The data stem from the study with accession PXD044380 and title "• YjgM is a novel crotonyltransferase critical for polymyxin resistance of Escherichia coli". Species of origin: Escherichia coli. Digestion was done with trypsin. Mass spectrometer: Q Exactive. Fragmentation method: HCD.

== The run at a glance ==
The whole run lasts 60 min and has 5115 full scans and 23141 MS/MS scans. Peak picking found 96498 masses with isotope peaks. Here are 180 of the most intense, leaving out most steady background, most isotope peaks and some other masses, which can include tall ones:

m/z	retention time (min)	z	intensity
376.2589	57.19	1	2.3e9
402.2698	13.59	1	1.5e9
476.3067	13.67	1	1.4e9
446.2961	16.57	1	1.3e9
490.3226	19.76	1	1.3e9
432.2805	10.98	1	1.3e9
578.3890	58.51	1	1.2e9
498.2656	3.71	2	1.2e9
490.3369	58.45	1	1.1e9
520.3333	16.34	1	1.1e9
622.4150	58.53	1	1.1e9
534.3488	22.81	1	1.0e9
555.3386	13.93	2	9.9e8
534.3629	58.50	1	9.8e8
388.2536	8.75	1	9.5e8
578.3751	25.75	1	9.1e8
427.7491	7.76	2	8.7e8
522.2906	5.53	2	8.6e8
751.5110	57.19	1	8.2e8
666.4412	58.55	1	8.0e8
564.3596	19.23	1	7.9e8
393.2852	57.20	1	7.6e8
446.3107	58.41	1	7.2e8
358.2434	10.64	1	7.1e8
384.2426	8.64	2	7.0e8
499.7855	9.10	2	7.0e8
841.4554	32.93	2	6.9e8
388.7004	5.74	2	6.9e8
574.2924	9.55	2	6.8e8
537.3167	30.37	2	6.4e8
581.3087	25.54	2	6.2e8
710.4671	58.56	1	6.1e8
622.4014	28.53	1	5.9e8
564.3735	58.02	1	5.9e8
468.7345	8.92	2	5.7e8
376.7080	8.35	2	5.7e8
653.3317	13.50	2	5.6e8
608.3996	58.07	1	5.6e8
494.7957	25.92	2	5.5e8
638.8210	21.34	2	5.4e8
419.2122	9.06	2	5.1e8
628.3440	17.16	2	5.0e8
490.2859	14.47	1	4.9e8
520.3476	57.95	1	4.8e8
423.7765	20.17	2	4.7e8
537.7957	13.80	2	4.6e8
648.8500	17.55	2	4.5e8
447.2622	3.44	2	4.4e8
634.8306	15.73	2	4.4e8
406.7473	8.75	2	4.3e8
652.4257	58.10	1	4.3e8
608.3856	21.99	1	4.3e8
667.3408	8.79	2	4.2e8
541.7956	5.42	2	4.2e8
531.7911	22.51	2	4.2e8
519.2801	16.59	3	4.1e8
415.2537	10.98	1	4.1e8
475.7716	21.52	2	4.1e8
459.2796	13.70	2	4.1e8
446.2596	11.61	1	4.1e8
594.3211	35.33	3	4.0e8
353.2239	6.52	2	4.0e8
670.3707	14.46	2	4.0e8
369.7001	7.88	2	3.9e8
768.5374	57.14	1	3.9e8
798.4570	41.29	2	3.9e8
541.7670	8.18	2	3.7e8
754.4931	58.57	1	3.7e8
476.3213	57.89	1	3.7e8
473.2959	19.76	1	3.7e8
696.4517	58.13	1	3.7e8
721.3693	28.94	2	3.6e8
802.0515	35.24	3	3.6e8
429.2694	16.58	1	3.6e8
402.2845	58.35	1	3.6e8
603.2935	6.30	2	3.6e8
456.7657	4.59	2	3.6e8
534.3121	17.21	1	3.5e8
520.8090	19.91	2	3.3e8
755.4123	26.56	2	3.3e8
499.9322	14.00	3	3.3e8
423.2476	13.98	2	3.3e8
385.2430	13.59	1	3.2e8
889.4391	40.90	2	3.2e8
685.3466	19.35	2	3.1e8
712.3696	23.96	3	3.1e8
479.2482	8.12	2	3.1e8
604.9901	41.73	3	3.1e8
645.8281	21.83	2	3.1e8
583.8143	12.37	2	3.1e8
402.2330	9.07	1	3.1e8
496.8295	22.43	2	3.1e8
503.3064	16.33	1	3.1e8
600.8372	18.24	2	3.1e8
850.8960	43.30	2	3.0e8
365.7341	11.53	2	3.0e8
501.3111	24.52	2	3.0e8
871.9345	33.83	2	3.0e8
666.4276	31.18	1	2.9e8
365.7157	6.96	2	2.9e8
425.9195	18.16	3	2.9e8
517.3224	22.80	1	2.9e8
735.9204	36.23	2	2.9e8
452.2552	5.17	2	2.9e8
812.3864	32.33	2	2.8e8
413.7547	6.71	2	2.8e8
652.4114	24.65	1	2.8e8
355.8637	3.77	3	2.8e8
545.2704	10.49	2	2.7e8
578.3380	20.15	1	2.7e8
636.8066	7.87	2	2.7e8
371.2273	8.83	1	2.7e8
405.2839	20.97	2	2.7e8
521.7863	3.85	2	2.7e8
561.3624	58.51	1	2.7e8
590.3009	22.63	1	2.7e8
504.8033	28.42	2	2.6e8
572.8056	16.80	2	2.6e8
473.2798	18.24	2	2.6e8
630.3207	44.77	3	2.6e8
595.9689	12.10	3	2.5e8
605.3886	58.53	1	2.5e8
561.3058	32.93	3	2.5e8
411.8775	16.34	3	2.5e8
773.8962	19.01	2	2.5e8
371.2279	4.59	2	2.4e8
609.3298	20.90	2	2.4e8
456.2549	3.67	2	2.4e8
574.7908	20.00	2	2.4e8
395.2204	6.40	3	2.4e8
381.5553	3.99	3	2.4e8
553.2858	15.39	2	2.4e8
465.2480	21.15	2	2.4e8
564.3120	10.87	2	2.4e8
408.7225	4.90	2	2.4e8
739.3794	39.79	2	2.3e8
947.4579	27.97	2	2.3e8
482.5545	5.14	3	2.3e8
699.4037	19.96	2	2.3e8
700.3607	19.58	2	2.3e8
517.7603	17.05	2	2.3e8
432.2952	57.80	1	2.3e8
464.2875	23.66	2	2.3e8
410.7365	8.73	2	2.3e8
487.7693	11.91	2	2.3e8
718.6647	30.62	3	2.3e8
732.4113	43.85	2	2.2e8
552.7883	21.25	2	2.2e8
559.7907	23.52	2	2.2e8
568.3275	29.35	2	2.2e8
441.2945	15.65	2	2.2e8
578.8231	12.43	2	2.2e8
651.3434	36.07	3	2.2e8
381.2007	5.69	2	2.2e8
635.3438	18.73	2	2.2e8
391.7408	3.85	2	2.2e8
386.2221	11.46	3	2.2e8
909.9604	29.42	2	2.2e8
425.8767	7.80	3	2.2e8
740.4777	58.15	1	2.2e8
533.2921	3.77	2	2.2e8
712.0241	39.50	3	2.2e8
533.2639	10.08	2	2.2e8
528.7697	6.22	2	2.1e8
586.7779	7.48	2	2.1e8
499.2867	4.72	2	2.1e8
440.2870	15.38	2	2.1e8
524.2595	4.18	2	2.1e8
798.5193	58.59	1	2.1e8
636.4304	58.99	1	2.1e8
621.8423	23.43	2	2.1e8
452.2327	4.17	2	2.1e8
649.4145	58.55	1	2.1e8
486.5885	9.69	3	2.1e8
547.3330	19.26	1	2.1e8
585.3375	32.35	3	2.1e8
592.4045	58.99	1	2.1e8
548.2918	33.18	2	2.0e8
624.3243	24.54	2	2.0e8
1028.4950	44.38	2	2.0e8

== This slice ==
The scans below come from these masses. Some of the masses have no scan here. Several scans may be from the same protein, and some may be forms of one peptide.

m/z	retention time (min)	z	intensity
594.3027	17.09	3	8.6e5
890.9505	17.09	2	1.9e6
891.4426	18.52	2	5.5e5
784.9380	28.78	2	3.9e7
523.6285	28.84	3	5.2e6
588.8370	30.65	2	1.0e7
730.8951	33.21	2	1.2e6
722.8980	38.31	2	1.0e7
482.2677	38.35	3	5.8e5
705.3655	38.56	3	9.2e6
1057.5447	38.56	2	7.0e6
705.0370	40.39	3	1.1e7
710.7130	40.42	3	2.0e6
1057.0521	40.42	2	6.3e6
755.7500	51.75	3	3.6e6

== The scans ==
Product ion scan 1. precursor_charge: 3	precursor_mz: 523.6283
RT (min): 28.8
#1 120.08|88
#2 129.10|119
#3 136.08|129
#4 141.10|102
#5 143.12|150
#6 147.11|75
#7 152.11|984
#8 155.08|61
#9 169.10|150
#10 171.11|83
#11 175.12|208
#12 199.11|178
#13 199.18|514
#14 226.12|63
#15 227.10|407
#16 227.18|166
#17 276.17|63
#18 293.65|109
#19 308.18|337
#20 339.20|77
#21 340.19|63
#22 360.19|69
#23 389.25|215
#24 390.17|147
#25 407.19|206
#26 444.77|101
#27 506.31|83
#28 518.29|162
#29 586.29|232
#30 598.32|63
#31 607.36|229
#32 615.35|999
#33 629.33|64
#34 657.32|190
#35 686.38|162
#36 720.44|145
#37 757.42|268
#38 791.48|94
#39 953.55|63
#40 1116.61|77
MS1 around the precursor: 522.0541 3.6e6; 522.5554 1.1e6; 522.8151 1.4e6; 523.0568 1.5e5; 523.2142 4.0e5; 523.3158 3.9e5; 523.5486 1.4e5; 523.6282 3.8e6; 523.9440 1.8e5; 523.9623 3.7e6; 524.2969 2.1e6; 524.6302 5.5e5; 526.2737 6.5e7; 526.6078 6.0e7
Peptide candidates:
* LLPEYK(+68.03)AAPEITR [0.99]
Assignments: y5 = 615.35; a2 = 199.18; int. PE = 227.10; y5(2+) = 308.18; y7 = 757.42; int. PEYK(+68.03) = 586.29; y3 = 389.25; y1 = 175.12; int. PEYK(+68.03)A = 657.32; int. PE-CO = 199.11; b2 = 227.18; y4 = 518.29; y6 = 686.38; int. AP = 169.10; int. PEY = 390.17; Imm-Y = 136.08; int. AP-CO = 141.10; int. K(+68.03)AA = 339.20; y9 = 1116.61; int. YK(+68.03) = 360.19; y2 = 276.17; y8 = 953.55; int. LPE = 340.19; b5-H2O = 598.32

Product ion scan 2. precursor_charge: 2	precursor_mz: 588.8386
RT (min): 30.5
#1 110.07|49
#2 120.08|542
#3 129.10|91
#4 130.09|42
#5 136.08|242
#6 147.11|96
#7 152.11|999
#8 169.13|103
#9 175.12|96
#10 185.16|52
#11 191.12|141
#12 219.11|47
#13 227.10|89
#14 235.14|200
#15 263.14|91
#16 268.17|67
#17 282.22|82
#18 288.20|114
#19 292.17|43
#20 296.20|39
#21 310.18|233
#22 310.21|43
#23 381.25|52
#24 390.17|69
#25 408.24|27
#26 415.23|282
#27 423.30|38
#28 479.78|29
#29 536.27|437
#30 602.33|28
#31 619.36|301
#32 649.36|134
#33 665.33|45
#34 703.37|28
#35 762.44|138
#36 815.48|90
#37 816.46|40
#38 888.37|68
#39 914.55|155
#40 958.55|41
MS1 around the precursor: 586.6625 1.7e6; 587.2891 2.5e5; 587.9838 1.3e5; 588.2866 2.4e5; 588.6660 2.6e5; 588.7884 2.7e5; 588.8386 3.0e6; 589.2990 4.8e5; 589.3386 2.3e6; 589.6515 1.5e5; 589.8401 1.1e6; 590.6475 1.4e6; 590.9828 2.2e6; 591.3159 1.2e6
Peptide candidates:
* FAK(+68.03)LLPEYK [0.99]
Assignments: Imm-F = 120.08; y4 = 536.27; b3 = 415.23; Imm-Y = 136.08; y2 = 310.18; a2 = 191.12; y6 = 762.44; y5 = 649.36; y1 = 147.11; y1-H2O = 129.10; int. PE = 227.10; int. K(+68.03)L-CO = 282.22; int. PEY = 390.17; int. AK(+68.03) = 268.17; int. AK(+68.03)L = 381.25; b2 = 219.11; y2-H2O = 292.17; int. K(+68.03)L = 310.21; y1-NH3 = 130.09; y7 = 958.55; int. K(+68.03)LL = 423.30; y7(2+) = 479.78

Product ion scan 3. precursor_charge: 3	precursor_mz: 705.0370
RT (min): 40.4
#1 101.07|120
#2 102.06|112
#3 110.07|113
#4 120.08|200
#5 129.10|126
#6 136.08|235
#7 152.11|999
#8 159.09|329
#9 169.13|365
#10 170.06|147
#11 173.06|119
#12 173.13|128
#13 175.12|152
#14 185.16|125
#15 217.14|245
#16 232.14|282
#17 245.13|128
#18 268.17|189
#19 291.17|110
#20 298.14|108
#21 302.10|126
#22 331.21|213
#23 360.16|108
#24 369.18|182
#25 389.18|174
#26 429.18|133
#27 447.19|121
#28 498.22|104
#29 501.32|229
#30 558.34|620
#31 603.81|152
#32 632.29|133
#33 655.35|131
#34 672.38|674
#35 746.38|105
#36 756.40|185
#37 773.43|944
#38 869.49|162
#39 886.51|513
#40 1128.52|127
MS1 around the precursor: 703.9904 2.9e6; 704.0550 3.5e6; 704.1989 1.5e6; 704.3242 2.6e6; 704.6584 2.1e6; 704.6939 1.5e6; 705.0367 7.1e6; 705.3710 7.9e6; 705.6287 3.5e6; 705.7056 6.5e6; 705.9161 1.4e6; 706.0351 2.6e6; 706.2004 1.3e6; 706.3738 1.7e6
Peptide candidates:
* LMDSIAK(+68.03)GDEVLTNGGLVGR [0.99]
Assignments: y8 = 773.43; y7 = 672.38; y6 = 558.34; y9 = 886.51; y2 = 232.14; a2 = 217.14; y5 = 501.32; y3 = 331.21; int. AK(+68.03) = 268.17; y8-NH3 = 756.40; int. K(+68.03)GD = 369.18; y9-NH3 = 869.49; y1 = 175.12; b4-H2O = 429.18; y7-NH3 = 655.35; b2 = 245.13; b10 = 1128.52; int. GDE = 302.10; b4 = 447.19; int. GD = 173.06; Imm-E = 102.06; b3 = 360.16; int. K(+68.03)GDE = 498.22

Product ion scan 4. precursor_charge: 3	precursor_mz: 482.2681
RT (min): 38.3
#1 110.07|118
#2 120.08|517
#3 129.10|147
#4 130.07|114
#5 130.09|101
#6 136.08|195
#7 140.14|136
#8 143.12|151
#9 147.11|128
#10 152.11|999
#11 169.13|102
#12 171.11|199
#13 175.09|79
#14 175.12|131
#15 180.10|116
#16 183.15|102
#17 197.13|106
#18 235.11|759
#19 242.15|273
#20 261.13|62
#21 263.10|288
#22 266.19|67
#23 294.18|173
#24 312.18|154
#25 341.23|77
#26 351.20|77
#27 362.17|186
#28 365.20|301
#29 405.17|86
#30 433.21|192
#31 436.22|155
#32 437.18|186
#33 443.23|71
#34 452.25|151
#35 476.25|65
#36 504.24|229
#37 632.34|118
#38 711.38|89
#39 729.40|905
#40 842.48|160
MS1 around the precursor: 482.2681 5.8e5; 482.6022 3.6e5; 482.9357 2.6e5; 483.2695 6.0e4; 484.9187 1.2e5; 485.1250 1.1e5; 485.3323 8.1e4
Peptide candidates:
* DFVAAVLPK(+68.03)GTMK [0.99]
Assignments: y6 = 729.40; a2 = 235.11; Imm-F = 120.08; y6(2+) = 365.20; b2 = 263.10; int. VAA = 242.15; b5 = 504.24; int. VA = 171.11; b4 = 433.21; b3 = 362.17; int. PK(+68.03) = 294.18; y7 = 842.48; y4 = 436.22; int. VA-CO = 143.12; int. PK(+68.03)GT = 452.25; y1-H2O = 129.10; y1 = 147.11; y5 = 632.34; y1-NH3 = 130.09; y6-H2O = 711.38; int. PK(+68.03)G = 351.20; int. PK(+68.03)-CO = 266.19; a5 = 476.25; y2-NH3 = 261.13

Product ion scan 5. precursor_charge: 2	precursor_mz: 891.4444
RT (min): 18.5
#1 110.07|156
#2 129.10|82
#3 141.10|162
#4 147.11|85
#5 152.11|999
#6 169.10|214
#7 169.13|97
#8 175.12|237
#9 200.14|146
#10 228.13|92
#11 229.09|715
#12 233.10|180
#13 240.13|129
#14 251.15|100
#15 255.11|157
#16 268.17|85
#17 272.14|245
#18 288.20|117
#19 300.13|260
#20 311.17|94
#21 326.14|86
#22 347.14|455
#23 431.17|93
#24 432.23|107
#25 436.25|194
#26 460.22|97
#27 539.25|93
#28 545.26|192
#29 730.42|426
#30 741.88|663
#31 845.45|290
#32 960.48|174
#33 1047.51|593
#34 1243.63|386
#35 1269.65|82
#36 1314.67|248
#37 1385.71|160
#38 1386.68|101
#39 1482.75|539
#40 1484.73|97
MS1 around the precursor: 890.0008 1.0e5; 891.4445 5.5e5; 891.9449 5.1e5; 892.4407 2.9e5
Peptide candidates:
* GGNAPAAK(+68.03)SDN(+0.98)GASNLLR [0.40]
* none of these [0.60]
Assignments: b3 = 229.09; y14(2+) = 741.88; y10 = 1047.51; y14 = 1482.75; y7 = 730.42; y11 = 1243.63; y8 = 845.45; b4 = 300.13; y12 = 1314.67; a4 = 272.14; y1 = 175.12; int. AP = 169.10; int. PAAK(+68.03) = 436.25; y9 = 960.48; int. AP-CO = 141.10; y13 = 1385.71; int. NL-CO = 200.14; int. APA = 240.13; y2 = 288.20; b10-H2O(2+) = 460.22; int. APAA = 311.17; b7 = 539.25; int. NL = 228.13; int. AK(+68.03) = 268.17

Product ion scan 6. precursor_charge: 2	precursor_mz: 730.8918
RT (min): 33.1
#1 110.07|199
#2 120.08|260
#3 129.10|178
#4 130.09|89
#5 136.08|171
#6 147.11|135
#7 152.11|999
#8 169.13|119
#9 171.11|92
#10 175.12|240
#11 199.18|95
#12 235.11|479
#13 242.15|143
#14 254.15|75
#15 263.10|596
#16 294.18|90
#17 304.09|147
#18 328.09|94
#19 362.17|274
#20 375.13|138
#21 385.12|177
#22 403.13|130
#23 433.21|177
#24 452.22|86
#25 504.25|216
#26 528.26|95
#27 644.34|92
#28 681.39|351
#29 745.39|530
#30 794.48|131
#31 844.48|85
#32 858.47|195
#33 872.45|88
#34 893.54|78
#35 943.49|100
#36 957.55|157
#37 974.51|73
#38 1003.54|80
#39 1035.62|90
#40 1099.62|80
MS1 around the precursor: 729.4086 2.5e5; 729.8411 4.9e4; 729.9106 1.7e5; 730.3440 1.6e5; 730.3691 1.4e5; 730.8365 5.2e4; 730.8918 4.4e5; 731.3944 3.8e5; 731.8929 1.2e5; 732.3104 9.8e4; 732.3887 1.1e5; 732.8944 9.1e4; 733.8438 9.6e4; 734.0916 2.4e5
Against scan 4, the neutral mass is about 15.99 Da heavier. Shared peaks include scan 4's b2, b3, b4, b5 and y1. Shifted by that mass: that scan's y4 to 452.22, y6 to 745.39, y7 to 858.47.
Peptide candidates:
* DFVAAVLPK(+68.03)GTM(+15.99)K [0.99]
Assignments: b2 = 263.10; y6 = 745.39; a2 = 235.11; y6-CH4SO = 681.39; b3 = 362.17; Imm-F = 120.08; b5 = 504.25; y7 = 858.47; y1-H2O = 129.10; b4 = 433.21; y8 = 957.55; int. VAA = 242.15; y1 = 147.11; y7-CH4SO = 794.48; int. VA = 171.11; y10-CH4SO = 1035.62; int. PK(+68.03) = 294.18; y1-NH3 = 130.09; y4 = 452.22; y10 = 1099.62; y8-CH4SO = 893.54; int. K(+68.03)G = 254.15

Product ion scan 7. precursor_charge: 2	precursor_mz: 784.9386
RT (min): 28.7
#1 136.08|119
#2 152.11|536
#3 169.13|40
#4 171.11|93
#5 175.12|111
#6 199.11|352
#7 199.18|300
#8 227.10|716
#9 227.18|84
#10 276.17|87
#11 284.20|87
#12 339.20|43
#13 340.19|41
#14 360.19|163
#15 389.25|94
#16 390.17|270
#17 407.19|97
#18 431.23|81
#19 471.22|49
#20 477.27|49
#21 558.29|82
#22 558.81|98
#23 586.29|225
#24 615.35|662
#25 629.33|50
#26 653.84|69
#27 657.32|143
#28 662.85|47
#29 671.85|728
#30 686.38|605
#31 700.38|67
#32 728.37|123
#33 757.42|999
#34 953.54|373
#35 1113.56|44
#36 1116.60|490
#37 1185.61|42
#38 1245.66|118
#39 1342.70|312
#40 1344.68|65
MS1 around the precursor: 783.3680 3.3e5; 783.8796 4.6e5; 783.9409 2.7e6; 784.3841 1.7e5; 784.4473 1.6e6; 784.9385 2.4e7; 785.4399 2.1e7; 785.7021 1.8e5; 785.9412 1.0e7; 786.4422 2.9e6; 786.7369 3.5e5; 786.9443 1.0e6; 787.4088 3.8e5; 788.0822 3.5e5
Same neutral mass as scan 1, in a different charge state and at about the same time. Recurring here: that scan's y1, y2, y3, y5, y6, y7, y8 and y9.
Peptide candidates:
* LLPEYK(+68.03)AAPEITR [0.99]
Assignments: y7 = 757.42; y11(2+) = 671.85; int. PE = 227.10; y5 = 615.35; y6 = 686.38; y9 = 1116.60; y8 = 953.54; int. PE-CO = 199.11; y11 = 1342.70; a2 = 199.18; int. PEY = 390.17; int. PEYK(+68.03) = 586.29; int. YK(+68.03) = 360.19; int. PEYK(+68.03)A = 657.32; int. PEYK(+68.03)AA = 728.37; Imm-Y = 136.08; y10 = 1245.66; y1 = 175.12; y9(2+) = 558.81; y3 = 389.25; y2 = 276.17; b2 = 227.18; int. YK(+68.03)A = 431.23; y8(2+) = 477.27; y11-H2O(2+) = 662.85; int. K(+68.03)AA = 339.20; int. LPE = 340.19

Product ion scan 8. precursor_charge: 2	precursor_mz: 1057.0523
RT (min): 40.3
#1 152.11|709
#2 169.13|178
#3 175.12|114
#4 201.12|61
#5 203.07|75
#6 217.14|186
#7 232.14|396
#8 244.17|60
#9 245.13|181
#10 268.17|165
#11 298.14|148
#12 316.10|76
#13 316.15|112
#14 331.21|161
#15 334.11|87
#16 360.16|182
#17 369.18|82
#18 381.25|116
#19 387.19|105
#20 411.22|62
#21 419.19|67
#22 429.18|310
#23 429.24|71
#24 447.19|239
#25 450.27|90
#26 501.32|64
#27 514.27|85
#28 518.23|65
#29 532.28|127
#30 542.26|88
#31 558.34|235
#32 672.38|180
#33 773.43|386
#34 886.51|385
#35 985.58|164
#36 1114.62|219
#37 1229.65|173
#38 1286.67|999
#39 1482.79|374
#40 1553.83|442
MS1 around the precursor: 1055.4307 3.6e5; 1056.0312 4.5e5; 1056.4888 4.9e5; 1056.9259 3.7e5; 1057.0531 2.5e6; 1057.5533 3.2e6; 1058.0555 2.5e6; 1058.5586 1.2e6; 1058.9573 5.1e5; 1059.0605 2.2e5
The same neutral mass as scan 3, in a different charge state and at about the same time. The peaks in common include that scan's b4, y1, y2, y3, y6, y7, y8 and y9.
Peptide candidates:
* LMDSIAK(+68.03)GDEVLTNGGLVGR [0.99]
Assignments: y13 = 1286.67; y15 = 1553.83; y2 = 232.14; y8 = 773.43; y9 = 886.51; y14 = 1482.79; b4-H2O = 429.18; b4 = 447.19; y6 = 558.34; y11 = 1114.62; a2 = 217.14; b3 = 360.16; b2 = 245.13; y7 = 672.38; y12 = 1229.65; int. AK(+68.03) = 268.17; y10 = 985.58; y3 = 331.21; int. DSI-H2O = 298.14; int. IAK(+68.03) = 381.25; y1 = 175.12; int. DSI = 316.15; int. DSIA = 387.19; b5-H2O = 542.26; int. MDS = 334.11; int. K(+68.03)GD = 369.18; int. MDS-H2O = 316.10; int. DS = 203.07; a4 = 419.19; int. SI = 201.12

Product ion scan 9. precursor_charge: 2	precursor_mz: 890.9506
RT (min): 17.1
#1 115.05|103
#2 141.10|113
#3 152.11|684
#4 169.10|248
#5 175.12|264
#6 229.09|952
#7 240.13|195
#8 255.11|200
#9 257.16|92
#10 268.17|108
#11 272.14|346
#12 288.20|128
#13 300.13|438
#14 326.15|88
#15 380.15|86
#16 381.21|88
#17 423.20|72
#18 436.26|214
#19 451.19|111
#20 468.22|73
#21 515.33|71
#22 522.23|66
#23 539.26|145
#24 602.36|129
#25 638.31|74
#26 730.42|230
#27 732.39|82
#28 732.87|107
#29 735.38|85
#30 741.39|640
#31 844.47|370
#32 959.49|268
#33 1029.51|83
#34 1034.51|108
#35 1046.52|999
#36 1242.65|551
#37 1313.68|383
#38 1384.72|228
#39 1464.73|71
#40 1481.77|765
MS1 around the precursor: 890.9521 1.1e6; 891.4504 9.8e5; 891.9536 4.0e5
Peptide candidates:
* GGNAPAAK(+68.03)SDNGASNLLR [0.99]
Assignments: y10 = 1046.52; b3 = 229.09; y14 = 1481.77; y14(2+) = 741.39; y11 = 1242.65; b4 = 300.13; y12 = 1313.68; y8 = 844.47; a4 = 272.14; y9 = 959.49; y1 = 175.12; int. AP = 169.10; y7 = 730.42; y13 = 1384.72; int. PAAK(+68.03) = 436.26; int. APA = 240.13; b7 = 539.26; y5 = 602.36; y2 = 288.20; int. AP-CO = 141.10; b6-NH3 = 451.19; int. AK(+68.03) = 268.17; y14-NH3(2+) = 732.87; b2 = 115.05; b5-NH3 = 380.15; b8 = 735.38; y14-H2O(2+) = 732.39; int. PAAK(+68.03)SD = 638.31; b6 = 468.22; y4 = 515.33; b7-NH3 = 522.23

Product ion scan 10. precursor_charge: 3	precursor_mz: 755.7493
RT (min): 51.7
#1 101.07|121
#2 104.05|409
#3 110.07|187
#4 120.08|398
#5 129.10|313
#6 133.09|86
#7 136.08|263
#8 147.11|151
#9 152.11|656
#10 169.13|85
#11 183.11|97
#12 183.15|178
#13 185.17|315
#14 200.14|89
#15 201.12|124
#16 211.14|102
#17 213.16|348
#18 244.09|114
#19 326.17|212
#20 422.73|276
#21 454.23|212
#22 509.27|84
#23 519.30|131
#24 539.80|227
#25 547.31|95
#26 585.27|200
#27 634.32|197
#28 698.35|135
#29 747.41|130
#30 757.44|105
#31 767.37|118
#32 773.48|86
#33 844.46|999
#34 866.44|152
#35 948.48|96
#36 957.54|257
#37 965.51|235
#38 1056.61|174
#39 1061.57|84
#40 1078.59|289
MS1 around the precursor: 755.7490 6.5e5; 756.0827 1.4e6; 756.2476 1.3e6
Peptide candidates:
* VLVNDK(+68.03)GGNLMVLPLDQMLK [0.99]
Assignments: y7 = 844.46; Imm-M = 104.05; b2 = 213.16; a2 = 185.17; y1-H2O = 129.10; b10 = 1078.59; y7(2+) = 422.73; y8 = 957.54; b9 = 965.51; b10(2+) = 539.80; int. PLD = 326.17; int. PLDQ = 454.23; int. PLDQM = 585.27; y5 = 634.32; int. LP-CO = 183.15; y9 = 1056.61; y1 = 147.11; int. PLDQML = 698.35; y4 = 519.30; y6 = 747.41; Imm-Q = 101.07; int. DQ = 244.09; int. LP = 211.14; b9-NH3 = 948.48; b10-NH3 = 1061.57

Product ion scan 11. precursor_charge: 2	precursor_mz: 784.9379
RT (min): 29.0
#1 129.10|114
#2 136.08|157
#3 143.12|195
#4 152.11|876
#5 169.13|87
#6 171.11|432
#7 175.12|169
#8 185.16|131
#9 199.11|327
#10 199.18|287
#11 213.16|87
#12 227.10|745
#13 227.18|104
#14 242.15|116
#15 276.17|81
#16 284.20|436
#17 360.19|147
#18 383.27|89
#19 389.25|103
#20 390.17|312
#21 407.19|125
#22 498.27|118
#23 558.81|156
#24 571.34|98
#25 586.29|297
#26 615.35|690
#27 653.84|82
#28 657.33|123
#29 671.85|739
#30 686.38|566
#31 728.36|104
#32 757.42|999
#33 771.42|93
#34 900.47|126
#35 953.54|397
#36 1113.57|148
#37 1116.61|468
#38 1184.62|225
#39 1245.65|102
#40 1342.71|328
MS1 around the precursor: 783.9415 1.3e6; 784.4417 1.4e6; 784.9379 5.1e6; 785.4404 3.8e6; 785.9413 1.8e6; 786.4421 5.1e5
Same precursor as scan 7 and at about the same time. Shared peaks include that scan's y6, y7, y8, y9, y9(2+), y10, y11 and y11(2+).
Peptide candidates:
* LLPEYK(+68.03)AAPEITR [0.99]
Assignments: y7 = 757.42; int. PE = 227.10; y11(2+) = 671.85; y5 = 615.35; y6 = 686.38; y9 = 1116.61; y8 = 953.54; y11 = 1342.71; int. PE-CO = 199.11; int. PEY = 390.17; int. PEYK(+68.03) = 586.29; a2 = 199.18; y1 = 175.12; Imm-Y = 136.08; y9(2+) = 558.81; int. YK(+68.03) = 360.19; int. PEYK(+68.03)A = 657.33; b2 = 227.18; int. PEYK(+68.03)AA = 728.36; y3 = 389.25; y10 = 1245.65; y2 = 276.17

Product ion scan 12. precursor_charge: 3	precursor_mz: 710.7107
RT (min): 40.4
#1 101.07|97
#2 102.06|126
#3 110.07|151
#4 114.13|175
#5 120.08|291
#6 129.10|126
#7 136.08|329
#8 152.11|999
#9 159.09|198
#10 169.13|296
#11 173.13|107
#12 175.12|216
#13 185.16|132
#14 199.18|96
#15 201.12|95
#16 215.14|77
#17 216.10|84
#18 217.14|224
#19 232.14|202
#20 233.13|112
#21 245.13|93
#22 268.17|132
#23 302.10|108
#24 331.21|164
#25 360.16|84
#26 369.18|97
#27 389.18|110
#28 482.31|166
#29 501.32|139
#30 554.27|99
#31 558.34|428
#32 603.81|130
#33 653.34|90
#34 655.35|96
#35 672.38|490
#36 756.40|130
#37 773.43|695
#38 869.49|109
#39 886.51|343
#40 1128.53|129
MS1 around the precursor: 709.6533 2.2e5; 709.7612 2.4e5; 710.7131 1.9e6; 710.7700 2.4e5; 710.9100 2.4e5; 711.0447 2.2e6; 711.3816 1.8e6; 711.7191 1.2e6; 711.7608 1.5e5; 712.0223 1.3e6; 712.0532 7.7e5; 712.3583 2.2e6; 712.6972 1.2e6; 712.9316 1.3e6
Peptide candidates:
* LM(+15.99)DSIAK(+68.03)GDEVLTNGGLVGR with an M+1 precursor [0.40]
* none of these [0.60]
Assignments: y8 = 773.43; y7 = 672.38; y6 = 558.34; y9 = 886.51; y1 = 175.12; y2 = 232.14; y3 = 331.21; y5 = 501.32; y8-NH3 = 756.40; Imm-E = 102.06; y9-NH3 = 869.49; int. GDE = 302.10; int. K(+68.03)GD = 369.18; y7-NH3 = 655.35

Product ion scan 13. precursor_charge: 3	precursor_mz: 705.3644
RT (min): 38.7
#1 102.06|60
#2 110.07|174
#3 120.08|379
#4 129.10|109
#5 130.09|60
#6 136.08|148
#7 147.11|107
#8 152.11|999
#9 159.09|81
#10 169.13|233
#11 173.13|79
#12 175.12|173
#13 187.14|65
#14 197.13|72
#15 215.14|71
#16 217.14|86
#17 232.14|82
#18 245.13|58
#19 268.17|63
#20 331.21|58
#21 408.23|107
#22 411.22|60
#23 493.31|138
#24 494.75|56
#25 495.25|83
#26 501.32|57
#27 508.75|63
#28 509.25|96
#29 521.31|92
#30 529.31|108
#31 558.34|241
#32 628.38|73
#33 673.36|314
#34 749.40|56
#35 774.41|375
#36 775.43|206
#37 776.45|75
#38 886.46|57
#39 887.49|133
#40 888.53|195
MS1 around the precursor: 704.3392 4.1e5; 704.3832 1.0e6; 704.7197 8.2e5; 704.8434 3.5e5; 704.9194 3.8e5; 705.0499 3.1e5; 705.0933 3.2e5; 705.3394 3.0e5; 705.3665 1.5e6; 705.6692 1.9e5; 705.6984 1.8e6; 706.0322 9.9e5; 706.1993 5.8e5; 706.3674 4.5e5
Peptide candidates:
* LMDSIAK(+68.03)GDEVLTN(+0.98)GGLVGR [0.40]
* none of these [0.60]
Assignments: y8 = 774.41; y7 = 673.36; y6 = 558.34; y1 = 175.12; y9 = 887.49; a2 = 217.14; y2 = 232.14; Imm-E = 102.06; y3 = 331.21; b2 = 245.13; y5 = 501.32

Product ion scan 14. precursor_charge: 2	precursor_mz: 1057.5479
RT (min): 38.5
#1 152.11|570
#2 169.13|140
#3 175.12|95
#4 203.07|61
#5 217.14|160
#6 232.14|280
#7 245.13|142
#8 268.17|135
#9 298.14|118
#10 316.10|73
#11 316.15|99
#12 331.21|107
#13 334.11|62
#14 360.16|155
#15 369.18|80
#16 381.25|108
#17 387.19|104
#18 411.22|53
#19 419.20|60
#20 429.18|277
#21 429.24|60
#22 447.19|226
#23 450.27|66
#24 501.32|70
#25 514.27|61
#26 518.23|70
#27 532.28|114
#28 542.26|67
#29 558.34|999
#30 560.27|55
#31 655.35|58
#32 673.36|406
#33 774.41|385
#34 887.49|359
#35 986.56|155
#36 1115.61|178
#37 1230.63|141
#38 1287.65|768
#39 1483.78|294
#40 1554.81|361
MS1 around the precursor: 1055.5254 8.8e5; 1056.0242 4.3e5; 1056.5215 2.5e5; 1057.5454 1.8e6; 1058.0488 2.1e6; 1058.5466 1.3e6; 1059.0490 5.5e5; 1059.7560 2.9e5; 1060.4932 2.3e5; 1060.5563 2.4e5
Peptide candidates:
* LMDSIAK(+68.03)GDEVLTN(+0.98)GGLVGR [0.40]
* none of these [0.60]
Assignments: y6 = 558.34; y13 = 1287.65; y7 = 673.36; y8 = 774.41; y15 = 1554.81; y9 = 887.49; y14 = 1483.78; y2 = 232.14; b4-H2O = 429.18; b4 = 447.19; y11 = 1115.61; a2 = 217.14; b3 = 360.16; y10 = 986.56; b2 = 245.13; y12 = 1230.63; int. AK(+68.03) = 268.17; int. DSI-H2O = 298.14; int. IAK(+68.03) = 381.25; y3 = 331.21; int. DSIA = 387.19; int. DSI = 316.15; y1 = 175.12; int. K(+68.03)GD = 369.18; int. MDS-H2O = 316.10; y5 = 501.32; b5-H2O = 542.26; int. MDS = 334.11; int. DS = 203.07; int. VLTN(+0.98) = 429.24; a4 = 419.20

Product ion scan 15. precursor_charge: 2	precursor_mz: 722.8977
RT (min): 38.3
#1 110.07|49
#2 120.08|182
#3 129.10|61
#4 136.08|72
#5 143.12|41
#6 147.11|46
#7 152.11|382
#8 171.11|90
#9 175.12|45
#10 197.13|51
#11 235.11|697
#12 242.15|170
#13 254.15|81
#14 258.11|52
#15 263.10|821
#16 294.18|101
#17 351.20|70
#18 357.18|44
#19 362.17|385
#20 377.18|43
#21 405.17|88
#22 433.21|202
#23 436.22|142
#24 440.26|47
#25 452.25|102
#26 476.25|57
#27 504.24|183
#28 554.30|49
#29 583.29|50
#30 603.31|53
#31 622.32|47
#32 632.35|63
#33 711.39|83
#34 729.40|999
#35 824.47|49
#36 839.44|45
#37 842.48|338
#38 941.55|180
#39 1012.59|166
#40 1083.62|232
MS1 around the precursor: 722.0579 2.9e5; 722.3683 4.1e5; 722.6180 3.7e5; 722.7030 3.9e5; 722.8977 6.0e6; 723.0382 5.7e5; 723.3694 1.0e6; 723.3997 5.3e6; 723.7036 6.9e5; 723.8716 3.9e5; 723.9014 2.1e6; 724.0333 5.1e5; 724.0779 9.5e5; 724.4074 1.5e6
The same neutral mass as scan 4, in a different charge state and at about the same time. The peaks in common include that scan's b3, b4, b5, y1, y4, y5, y6 and y7.
Peptide candidates:
* DFVAAVLPK(+68.03)GTMK [0.99]
Assignments: y6 = 729.40; b2 = 263.10; a2 = 235.11; b3 = 362.17; y7 = 842.48; y10 = 1083.62; b4 = 433.21; b5 = 504.24; Imm-F = 120.08; y8 = 941.55; int. VAA = 242.15; y9 = 1012.59; y4 = 436.22; int. PK(+68.03)GT = 452.25; int. PK(+68.03) = 294.18; int. VA = 171.11; y6-H2O = 711.39; int. K(+68.03)G = 254.15; int. PK(+68.03)G = 351.20; y5 = 632.35; y1-H2O = 129.10; a5 = 476.25; b6 = 603.31; int. PK(+68.03)GTM = 583.29; y7-H2O = 824.47; y1 = 147.11; int. VA-CO = 143.12

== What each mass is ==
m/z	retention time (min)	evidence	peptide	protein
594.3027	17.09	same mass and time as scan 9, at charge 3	GGNAPAAK(+68.03)SDNGASNLLR	hflK
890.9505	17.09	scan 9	GGNAPAAK(+68.03)SDNGASNLLR	hflK
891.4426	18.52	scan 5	GGNAPAAK(+68.03)SDN(+0.98)GASNLLR (only a guess)	hflK, if the peptide is right
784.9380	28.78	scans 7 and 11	LLPEYK(+68.03)AAPEITR	hflK
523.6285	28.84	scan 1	LLPEYK(+68.03)AAPEITR	hflK
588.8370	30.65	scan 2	FAK(+68.03)LLPEYK	hflK
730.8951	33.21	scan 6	DFVAAVLPK(+68.03)GTM(+15.99)K	yajC
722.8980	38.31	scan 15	DFVAAVLPK(+68.03)GTMK	yajC
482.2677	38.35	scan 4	DFVAAVLPK(+68.03)GTMK	yajC
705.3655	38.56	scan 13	LMDSIAK(+68.03)GDEVLTN(+0.98)GGLVGR (only a guess)	yajC, if the peptide is right
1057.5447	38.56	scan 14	LMDSIAK(+68.03)GDEVLTN(+0.98)GGLVGR (only a guess)	yajC, if the peptide is right
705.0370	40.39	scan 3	LMDSIAK(+68.03)GDEVLTNGGLVGR	yajC
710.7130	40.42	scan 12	LM(+15.99)DSIAK(+68.03)GDEVLTNGGLVGR with an M+1 precursor (only a guess)	yajC, if the peptide is right
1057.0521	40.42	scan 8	LMDSIAK(+68.03)GDEVLTNGGLVGR	yajC
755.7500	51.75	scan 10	VLVNDK(+68.03)GGNLMVLPLDQMLK	hflK

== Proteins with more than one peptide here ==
- Scans 1, 2, 7, 9, 10 and 11: 4 peptides of Protein HflK (hflK, P0ABC8). These scans cover residues 308-323 and 341-378 of its 419 residues. Scan 5 may belong here too.
- Scans 3, 4, 6, 8 and 15: 2 peptides of Sec translocon accessory complex subunit YajC (yajC, P0ADZ9). These scans cover residues 52-71 and 96-108 of its 110 residues. Scans 12, 13 and 14 may belong here too.